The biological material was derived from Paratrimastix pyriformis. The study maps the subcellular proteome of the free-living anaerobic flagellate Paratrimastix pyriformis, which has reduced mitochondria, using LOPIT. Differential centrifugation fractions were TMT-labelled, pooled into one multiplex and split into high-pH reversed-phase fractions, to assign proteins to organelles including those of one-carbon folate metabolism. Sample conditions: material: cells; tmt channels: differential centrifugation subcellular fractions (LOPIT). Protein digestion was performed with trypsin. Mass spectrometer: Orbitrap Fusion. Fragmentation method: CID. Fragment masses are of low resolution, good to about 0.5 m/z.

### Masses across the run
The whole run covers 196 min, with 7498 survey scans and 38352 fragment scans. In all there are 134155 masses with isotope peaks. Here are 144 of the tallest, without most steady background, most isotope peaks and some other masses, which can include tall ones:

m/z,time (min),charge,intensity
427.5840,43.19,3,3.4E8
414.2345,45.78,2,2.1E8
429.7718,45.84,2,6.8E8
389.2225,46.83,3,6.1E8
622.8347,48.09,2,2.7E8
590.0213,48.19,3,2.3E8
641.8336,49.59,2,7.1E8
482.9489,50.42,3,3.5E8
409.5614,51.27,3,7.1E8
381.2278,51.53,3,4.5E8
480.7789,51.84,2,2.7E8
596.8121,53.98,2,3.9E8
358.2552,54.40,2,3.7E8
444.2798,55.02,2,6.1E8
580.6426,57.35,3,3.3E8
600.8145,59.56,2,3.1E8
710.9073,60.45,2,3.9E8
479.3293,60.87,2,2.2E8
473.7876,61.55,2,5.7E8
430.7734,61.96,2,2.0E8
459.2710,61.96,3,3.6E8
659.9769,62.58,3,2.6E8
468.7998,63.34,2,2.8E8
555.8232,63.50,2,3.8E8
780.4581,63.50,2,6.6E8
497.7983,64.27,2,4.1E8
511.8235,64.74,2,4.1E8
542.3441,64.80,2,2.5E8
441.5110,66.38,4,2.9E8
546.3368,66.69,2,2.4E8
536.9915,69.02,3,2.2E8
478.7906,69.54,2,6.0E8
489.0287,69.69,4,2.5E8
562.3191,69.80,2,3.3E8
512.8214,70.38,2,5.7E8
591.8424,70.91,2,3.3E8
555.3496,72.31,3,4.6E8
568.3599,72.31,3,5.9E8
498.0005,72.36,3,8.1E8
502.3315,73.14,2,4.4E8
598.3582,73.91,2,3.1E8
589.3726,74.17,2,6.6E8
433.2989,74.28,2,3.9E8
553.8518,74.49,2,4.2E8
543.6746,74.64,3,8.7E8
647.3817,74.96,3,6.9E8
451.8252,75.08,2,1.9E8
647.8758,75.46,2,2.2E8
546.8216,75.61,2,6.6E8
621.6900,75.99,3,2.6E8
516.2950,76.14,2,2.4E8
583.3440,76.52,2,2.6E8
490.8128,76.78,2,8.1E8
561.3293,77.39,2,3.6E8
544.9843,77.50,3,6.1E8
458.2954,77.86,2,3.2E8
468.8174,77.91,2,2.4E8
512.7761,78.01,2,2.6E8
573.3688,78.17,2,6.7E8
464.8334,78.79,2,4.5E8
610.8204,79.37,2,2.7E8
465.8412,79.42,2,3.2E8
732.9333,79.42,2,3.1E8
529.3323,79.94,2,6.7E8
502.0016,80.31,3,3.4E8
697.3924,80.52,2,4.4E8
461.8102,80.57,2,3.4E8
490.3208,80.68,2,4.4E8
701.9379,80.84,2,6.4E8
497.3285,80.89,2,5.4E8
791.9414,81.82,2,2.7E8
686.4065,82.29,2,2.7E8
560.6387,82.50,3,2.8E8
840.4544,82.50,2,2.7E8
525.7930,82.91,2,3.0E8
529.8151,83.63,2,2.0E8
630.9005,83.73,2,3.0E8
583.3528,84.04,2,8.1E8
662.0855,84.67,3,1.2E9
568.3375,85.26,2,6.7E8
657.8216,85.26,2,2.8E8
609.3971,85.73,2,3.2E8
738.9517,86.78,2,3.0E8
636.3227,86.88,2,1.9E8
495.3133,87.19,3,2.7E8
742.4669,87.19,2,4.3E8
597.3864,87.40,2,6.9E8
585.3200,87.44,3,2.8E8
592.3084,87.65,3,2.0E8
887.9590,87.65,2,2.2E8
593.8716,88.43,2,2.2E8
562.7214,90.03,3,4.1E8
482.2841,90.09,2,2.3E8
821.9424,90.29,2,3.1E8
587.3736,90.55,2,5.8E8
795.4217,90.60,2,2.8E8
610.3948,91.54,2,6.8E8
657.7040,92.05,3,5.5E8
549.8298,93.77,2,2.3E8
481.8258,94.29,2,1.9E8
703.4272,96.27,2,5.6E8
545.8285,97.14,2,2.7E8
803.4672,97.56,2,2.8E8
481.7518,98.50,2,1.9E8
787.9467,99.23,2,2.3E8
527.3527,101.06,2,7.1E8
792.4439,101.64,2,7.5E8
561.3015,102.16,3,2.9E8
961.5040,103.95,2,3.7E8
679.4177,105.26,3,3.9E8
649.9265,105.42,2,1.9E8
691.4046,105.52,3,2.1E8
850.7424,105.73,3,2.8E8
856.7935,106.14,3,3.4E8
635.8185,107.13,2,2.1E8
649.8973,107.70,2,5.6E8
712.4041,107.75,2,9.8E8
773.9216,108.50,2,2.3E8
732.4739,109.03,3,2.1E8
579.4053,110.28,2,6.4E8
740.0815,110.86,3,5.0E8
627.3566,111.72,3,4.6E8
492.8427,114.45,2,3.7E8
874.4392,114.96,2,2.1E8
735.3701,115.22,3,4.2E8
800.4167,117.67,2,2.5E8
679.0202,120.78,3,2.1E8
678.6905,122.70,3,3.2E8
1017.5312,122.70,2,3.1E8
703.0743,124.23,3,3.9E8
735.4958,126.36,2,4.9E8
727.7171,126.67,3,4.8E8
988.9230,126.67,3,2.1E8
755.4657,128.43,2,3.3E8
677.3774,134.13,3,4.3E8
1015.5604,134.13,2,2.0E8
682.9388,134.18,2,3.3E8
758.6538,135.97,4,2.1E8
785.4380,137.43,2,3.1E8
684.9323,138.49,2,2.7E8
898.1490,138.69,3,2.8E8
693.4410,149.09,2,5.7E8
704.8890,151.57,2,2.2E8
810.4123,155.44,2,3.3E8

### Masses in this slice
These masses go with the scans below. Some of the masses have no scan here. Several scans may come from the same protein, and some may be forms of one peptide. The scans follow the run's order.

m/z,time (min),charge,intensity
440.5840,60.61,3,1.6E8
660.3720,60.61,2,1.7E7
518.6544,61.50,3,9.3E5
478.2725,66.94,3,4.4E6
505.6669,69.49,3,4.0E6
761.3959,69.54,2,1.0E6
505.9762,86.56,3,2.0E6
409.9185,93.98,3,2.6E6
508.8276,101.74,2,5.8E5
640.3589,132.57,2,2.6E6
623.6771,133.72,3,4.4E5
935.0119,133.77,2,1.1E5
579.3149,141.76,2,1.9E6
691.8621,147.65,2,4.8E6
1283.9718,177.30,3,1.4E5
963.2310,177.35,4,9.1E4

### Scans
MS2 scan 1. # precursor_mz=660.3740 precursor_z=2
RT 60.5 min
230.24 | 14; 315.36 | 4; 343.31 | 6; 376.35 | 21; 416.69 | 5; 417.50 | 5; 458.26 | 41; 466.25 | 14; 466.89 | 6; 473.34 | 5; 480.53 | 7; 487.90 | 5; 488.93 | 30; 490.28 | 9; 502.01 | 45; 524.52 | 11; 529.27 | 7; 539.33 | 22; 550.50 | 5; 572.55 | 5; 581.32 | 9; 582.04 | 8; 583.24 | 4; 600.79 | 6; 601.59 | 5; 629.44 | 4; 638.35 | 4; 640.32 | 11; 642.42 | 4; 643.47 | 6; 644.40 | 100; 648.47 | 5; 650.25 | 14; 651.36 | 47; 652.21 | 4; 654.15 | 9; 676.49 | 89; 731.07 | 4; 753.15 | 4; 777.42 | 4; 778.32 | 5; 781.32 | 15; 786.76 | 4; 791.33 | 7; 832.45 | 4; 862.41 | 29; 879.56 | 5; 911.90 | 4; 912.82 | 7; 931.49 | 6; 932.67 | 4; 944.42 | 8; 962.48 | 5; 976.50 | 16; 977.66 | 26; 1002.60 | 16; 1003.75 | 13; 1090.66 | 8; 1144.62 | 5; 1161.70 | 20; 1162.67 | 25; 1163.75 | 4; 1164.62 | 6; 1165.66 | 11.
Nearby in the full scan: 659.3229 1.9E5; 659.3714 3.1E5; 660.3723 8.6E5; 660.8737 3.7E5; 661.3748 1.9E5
Assignments: y1 (376.35), y2 (539.33), y3 (676.49), y4 (791.33), y5 (862.41), y6 (977.66), b1 (343.31), b2 (458.26), b3 (529.27), b4 (644.40), b5 (781.32), b6 (944.42), a1 (315.36), precursor-H2O²⁺ (651.36)
Match: [+229.1629]-LDADHYK[+229.1629] - 0.99

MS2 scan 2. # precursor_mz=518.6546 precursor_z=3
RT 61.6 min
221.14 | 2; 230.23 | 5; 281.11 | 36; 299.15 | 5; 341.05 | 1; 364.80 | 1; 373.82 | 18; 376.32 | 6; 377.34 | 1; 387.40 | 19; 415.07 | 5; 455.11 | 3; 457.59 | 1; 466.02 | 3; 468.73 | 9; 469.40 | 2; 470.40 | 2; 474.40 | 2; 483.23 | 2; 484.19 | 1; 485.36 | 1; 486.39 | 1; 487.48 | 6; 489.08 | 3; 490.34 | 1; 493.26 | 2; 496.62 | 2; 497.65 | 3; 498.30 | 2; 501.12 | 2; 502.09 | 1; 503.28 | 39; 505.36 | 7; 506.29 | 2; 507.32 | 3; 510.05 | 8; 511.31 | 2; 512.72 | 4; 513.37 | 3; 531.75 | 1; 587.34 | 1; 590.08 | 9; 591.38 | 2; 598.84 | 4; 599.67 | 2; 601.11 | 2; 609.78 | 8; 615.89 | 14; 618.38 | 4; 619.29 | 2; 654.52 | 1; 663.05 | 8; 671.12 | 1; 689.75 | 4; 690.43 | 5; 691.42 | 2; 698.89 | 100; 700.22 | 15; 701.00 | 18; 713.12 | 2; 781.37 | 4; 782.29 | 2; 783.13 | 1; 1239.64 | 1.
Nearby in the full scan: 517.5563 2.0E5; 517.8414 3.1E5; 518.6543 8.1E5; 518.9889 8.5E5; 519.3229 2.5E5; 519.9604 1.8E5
Assignments: y1 (376.32), y2 (505.36), y3 (618.38), y4 (781.37), b3²⁺ (387.40), b4²⁺ (468.73), b6²⁺ (590.08), precursor-H2O³⁺ (512.72), y1 isotope (377.34), y2 isotope (506.29), y4 isotope (782.29)
Match: [+229.1629]-GK[+229.1629]EYIEK[+229.1629] - 0.90

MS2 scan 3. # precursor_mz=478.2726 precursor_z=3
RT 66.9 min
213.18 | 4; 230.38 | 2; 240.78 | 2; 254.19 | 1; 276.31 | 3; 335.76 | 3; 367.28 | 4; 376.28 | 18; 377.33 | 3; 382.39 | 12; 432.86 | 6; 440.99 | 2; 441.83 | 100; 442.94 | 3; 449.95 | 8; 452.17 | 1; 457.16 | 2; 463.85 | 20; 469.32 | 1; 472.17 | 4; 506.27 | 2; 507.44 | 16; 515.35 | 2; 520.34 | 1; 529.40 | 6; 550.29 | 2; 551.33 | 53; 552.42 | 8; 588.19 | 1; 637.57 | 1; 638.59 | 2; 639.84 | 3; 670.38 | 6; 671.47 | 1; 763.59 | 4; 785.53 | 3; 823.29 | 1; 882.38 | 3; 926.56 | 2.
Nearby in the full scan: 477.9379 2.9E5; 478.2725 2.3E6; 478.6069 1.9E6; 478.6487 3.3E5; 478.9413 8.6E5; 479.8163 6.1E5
Assignments: y1 (376.28), y2 (507.44), y3 (670.38), y3²⁺ (335.76), y4 (785.53), y5 (882.38), y5²⁺ (441.83), b1 (367.28), b3 (551.33), b3²⁺ (276.31), b5 (763.59), b5²⁺ (382.39), b6 (926.56), b6²⁺ (463.85), b7²⁺ (529.40), y5-H2O²⁺ (432.86), y1 isotope (377.33), b3 isotope (552.42), y3 isotope (671.47)
Match: [+229.1629]-HLAPDYMK[+229.1629] - 0.99

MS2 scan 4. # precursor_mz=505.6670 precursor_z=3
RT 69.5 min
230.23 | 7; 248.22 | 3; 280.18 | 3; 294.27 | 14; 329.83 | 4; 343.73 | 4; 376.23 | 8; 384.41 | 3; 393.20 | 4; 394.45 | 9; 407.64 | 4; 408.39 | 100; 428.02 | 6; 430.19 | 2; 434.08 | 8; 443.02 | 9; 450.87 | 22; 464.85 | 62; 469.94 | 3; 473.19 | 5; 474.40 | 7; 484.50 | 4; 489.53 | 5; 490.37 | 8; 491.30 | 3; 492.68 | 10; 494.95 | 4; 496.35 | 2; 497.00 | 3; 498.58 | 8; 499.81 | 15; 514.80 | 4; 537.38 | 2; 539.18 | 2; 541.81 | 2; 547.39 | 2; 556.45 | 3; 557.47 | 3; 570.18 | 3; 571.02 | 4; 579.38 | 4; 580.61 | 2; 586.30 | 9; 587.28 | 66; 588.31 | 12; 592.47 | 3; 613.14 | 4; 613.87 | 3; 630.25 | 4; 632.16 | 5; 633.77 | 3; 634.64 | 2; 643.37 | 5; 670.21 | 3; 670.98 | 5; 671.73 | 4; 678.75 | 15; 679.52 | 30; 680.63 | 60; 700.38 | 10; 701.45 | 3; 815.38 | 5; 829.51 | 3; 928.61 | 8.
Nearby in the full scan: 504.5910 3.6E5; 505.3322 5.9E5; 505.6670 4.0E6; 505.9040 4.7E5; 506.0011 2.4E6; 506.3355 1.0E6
Assignments: y1 (376.23), y2 (490.37), y3 (587.28), y4 (700.38), y5 (829.51), b3 (815.38), b3²⁺ (408.39), b1²⁺ or y3²⁺ (294.27), y6²⁺ or b4²⁺ (464.85), b4 or y6 (928.61), precursor-H2O³⁺ (499.81), y2 isotope (491.30), y3 isotope (588.31), y4 isotope (701.45)
Match: [+229.1629]-K[+229.1629]VEIPNK[+229.1629] - 0.98

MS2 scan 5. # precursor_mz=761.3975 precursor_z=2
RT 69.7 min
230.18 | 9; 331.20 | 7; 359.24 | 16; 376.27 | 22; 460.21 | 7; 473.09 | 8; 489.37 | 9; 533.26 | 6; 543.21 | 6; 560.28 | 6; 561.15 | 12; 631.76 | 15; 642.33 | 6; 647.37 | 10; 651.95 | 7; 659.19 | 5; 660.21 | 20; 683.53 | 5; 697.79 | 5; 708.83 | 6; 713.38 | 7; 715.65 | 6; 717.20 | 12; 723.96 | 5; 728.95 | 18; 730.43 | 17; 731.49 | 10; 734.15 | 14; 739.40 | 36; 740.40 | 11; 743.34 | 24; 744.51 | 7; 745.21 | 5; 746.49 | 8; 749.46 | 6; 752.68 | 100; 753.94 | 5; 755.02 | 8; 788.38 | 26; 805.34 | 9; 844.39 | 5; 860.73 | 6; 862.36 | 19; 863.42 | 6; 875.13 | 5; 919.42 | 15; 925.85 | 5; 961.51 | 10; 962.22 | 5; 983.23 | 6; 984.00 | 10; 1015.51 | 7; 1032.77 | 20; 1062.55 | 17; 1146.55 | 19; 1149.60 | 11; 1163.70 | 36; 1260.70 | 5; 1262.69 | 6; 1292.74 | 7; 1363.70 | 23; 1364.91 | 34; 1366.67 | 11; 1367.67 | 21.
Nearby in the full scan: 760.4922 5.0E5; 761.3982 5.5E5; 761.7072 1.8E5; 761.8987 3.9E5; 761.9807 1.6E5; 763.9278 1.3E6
Assignments: y3 (376.27), y6 (734.15), y7 (862.36), y8 (961.51), y9 (1062.55), y10 (1163.70), b1 (359.24), b2 (460.21), b3 (561.15), b4 (660.21), b5 (788.38), b6 (919.42), b8 (1146.55), b9 (1260.70), y4-NH3 (473.09), y6-NH3 (717.20), y7-H2O (844.39), b3-H2O (543.21), b4-H2O (642.33), b7-NH3 (1015.51), a1 (331.20), a3 (533.26), precursor-H2O²⁺ (752.68), y7 isotope (863.42)
Match: [+229.1629]-ETTVQMLNNSR - 0.99

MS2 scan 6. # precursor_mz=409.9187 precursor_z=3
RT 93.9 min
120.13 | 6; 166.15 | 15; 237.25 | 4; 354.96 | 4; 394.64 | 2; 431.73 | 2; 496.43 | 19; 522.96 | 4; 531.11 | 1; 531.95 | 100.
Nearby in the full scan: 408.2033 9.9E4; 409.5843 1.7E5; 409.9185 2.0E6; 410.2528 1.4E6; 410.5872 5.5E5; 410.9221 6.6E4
Assignments: y1 (166.15), y2 (237.25), b5²⁺ (431.73), b6²⁺ (496.43), b7²⁺ (531.95), b7³⁺ (354.96), b7-H2O²⁺ (522.96), imm F (120.13)
Match: [+229.1629]-RIHILEAF - 0.80; something unlisted - 0.20

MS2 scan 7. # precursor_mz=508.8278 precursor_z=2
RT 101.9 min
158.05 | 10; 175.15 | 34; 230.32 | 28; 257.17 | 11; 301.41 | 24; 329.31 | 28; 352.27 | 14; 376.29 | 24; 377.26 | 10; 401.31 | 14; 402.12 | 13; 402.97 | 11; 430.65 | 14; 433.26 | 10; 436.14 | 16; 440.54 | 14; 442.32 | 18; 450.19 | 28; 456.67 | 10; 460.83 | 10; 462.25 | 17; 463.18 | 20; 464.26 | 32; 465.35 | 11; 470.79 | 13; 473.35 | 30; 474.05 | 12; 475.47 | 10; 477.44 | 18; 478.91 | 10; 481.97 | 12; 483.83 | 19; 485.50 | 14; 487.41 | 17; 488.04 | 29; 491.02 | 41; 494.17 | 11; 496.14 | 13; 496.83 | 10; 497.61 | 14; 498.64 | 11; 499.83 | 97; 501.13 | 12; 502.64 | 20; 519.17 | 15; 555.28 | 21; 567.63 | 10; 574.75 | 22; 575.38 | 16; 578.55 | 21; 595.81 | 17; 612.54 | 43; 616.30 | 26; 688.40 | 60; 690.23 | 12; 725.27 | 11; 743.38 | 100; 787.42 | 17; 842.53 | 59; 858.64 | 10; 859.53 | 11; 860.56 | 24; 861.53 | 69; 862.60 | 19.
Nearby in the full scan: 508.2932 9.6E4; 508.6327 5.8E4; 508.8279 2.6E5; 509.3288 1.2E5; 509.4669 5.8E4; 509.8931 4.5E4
Assignments: y1 (175.15), y4 (462.25), y5 (575.38), y6 (688.40), b1 (329.31), b2 (442.32), b3 (555.28), b4 (612.54), b5 (743.38), b6 (842.53), y1-NH3 (158.05), y2-NH3 (257.17), precursor-H2O²⁺ (499.83)
Match: [+229.1629]-VLLGMVR - 0.90

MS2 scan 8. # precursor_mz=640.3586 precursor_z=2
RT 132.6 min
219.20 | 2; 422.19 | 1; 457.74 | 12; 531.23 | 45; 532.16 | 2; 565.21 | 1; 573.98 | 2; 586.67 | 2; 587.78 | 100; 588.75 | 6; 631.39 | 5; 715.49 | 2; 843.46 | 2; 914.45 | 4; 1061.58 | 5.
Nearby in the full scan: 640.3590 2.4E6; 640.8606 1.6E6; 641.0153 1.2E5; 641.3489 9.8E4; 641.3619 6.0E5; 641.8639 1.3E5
Assignments: y2 (219.20), b3 (531.23), b5 (715.49), b6 (843.46), b7 (914.45), b7²⁺ (457.74), b8 (1061.58), precursor-H2O²⁺ (631.39), b3 isotope (532.16)
Match: [+229.1629]-TAEAIQAFIS - 0.99

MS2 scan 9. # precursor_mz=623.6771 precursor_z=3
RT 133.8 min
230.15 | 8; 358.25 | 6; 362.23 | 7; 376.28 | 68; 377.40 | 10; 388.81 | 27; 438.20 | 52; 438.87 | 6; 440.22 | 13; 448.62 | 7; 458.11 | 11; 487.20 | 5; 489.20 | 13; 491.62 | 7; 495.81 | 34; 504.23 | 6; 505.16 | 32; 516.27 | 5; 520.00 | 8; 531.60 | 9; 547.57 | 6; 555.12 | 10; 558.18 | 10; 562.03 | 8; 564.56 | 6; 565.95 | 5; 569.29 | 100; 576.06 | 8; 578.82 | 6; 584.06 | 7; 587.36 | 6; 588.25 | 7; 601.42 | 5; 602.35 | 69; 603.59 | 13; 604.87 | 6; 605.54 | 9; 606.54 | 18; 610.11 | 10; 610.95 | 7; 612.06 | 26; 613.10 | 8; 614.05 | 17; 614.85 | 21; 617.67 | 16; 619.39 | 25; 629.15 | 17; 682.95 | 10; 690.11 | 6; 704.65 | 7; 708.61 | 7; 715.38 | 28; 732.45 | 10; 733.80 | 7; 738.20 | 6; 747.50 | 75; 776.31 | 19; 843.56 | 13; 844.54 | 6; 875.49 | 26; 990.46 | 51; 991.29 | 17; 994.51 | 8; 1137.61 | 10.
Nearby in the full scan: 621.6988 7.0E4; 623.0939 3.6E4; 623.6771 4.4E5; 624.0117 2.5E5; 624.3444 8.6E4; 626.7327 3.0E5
Assignments: y1 (376.28), y2 (505.16), y3 (619.39), y4 (732.45), y5²⁺ (440.22), y6 (994.51), y7²⁺ (547.57), b3 (558.18), b4 (629.15), b5 (776.31), b5²⁺ (388.81), b6 (875.49), b6²⁺ (438.20), b7 (990.46), b7²⁺ (495.81), b8 (1137.61), b8²⁺ (569.29), b10²⁺ (682.95), b11²⁺ (747.50), y1-H2O (358.25), y3-NH3 (602.35), y4-NH3 (715.38), precursor-H2O³⁺ (617.67), y1 isotope (377.40), b7 isotope (991.29)
Match: [+229.1629]-EAQAFVDFLNEK[+229.1629] - 0.99

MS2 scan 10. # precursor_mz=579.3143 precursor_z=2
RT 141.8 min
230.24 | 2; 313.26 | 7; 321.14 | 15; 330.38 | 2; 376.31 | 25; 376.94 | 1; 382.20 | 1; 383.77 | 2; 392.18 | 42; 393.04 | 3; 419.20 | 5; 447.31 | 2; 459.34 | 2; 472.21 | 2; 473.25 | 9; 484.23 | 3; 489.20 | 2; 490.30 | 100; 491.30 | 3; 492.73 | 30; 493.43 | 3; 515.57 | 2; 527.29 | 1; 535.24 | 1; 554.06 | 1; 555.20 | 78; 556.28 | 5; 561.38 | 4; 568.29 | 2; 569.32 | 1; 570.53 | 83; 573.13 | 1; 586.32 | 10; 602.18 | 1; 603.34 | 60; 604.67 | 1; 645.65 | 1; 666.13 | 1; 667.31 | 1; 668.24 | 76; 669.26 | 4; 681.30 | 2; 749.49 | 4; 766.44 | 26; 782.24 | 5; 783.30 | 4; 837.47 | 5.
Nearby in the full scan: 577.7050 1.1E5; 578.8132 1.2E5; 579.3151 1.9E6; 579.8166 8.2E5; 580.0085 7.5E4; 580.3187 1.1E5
Assignments: y1 (376.31), y2 (490.30), y3 (603.34), y4 (766.44), y4²⁺ (383.77), y5 (837.47), y5²⁺ (419.20), y6²⁺ (492.73), b2 (321.14), b3 (392.18), b4 (555.20), b5 (668.24), b6 (782.24), y2-H2O (472.21), y2-NH3 (473.25), y3-NH3 (586.32), y4-NH3 (749.49), precursor-H2O²⁺ (570.53), b3 isotope (393.04), y2 isotope (491.30), b4 isotope (556.28), b5 isotope (669.26)
Match: [+42.0106]-MFAYLNK[+229.1629] - 0.99

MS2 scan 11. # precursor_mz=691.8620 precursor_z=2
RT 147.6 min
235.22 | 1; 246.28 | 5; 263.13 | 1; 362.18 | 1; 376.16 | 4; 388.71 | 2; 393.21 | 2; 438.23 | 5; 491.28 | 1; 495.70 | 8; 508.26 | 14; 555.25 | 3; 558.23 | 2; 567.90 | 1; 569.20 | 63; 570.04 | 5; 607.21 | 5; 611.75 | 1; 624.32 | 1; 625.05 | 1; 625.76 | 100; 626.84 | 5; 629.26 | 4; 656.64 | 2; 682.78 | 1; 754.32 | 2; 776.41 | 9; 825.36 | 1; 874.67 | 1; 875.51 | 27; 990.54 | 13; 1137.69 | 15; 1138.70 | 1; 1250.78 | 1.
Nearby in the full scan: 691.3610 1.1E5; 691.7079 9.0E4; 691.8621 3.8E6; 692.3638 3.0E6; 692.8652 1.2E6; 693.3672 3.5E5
Against scan 9, this peptide measures about 486.30 Da lighter. The peaks in common include scan 9's b3, b4, b5, b6, b7 and b8. Moved by the same mass: scan 9's y4 to 246.28 (y2 here), y6 to 508.26 (y4 here).
Assignments: y2 (246.28), y3 (393.21), y4 (508.26), y5 (607.21), y6 (754.32), b3 (558.23), b4 (629.26), b5 (776.41), b6 (875.51), b7 (990.54), b8 (1137.69), y3-NH3 (376.16), b8 isotope (1138.70)
Match: [+229.1629]-EAQAFVDFLN - 0.99

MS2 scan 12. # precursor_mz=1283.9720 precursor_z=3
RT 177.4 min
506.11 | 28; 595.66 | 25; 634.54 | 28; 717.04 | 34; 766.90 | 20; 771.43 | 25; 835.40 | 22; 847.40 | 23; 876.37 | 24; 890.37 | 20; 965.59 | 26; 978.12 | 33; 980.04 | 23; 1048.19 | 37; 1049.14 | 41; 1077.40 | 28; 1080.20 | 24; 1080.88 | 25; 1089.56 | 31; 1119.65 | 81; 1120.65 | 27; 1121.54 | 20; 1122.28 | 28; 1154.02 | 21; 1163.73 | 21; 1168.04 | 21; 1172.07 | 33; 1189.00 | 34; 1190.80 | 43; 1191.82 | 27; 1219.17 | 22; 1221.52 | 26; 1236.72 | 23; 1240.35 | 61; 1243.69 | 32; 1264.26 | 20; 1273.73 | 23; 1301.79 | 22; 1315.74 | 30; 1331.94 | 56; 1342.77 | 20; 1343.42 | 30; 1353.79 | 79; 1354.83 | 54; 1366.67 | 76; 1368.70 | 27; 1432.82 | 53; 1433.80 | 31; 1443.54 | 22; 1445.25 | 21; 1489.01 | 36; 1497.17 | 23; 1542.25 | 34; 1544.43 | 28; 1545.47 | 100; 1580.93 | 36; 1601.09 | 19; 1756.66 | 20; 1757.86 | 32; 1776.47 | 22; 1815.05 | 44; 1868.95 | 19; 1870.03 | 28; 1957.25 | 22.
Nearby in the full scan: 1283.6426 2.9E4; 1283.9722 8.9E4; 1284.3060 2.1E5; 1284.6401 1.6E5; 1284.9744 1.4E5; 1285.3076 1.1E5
Assignments: y3 (634.54), y7 (1119.65), y10 (1432.82), y10²⁺ (717.04), y16²⁺ (1048.19), b10 (1353.79), b15 (1868.95), b26²⁺ (1544.43), y9-NH3 (1301.79), b9 or y8 (1190.80), y7 isotope (1120.65), b10 isotope (1354.83), y10 isotope (1433.80)
Match: [+229.1629]-AYGSLLQDLYGDTELSDSLFNQADQLEEEK[+229.1629] - 0.90

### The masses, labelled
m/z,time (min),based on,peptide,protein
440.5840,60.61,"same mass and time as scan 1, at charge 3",[+229.1629]-LDADHYK[+229.1629],protein disulfide-isomerase (A0ABQ8UI21)
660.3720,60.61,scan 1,[+229.1629]-LDADHYK[+229.1629],protein disulfide-isomerase (A0ABQ8UI21)
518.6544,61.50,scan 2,[+229.1629]-GK[+229.1629]EYIEK[+229.1629],protein disulfide-isomerase (A0ABQ8UI21)
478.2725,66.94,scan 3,[+229.1629]-HLAPDYMK[+229.1629],protein disulfide-isomerase (A0ABQ8UI21)
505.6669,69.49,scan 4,[+229.1629]-K[+229.1629]VEIPNK[+229.1629],Voltage-gated potassium channel subunit beta (A0ABQ8UMT1)
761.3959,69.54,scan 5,[+229.1629]-ETTVQMLNNSR,Uncharacterized protein (A0ABQ8URN8)
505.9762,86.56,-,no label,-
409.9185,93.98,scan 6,[+229.1629]-RIHILEAF (uncertain),"protein disulfide-isomerase (A0ABQ8UI21), if the peptide is right"
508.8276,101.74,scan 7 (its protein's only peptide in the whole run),[+229.1629]-VLLGMVR,Uncharacterized protein (A0ABQ8UEW4) (rests on one peptide)
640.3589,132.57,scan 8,[+229.1629]-TAEAIQAFIS,protein disulfide-isomerase (A0ABQ8UI21)
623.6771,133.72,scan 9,[+229.1629]-EAQAFVDFLNEK[+229.1629],protein disulfide-isomerase (A0ABQ8UI21)
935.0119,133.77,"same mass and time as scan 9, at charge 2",[+229.1629]-EAQAFVDFLNEK[+229.1629],protein disulfide-isomerase (A0ABQ8UI21)
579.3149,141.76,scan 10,[+42.0106]-MFAYLNK[+229.1629],Voltage-gated potassium channel subunit beta (A0ABQ8UMT1)
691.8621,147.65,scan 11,[+229.1629]-EAQAFVDFLN,protein disulfide-isomerase (A0ABQ8UI21)
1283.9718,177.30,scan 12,[+229.1629]-AYGSLLQDLYGDTELSDSLFNQADQLEEEK[+229.1629],Uncharacterized protein (A0ABQ8URN8)
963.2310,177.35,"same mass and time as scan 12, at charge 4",[+229.1629]-AYGSLLQDLYGDTELSDSLFNQADQLEEEK[+229.1629],Uncharacterized protein (A0ABQ8URN8)

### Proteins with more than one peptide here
- Scans 1, 2, 3, 8, 9 and 11: 6 peptides of protein disulfide-isomerase (PAPYR_5846, A0ABQ8UI21). These scans cover residues 54-61, 118-127, 197-203, 235-246 and 319-325 of its 357 residues. Scan 6 may belong here too.
- Scans 4 and 10: 2 peptides of Voltage-gated potassium channel subunit beta (PAPYR_4164, A0ABQ8UMT1). These scans cover residues 1-14 of its 459 residues.
- Scans 5 and 12: 2 peptides of Uncharacterized protein (PAPYR_3739, A0ABQ8URN8). These scans cover residues 44-73 and 941-951 of its 1055 residues.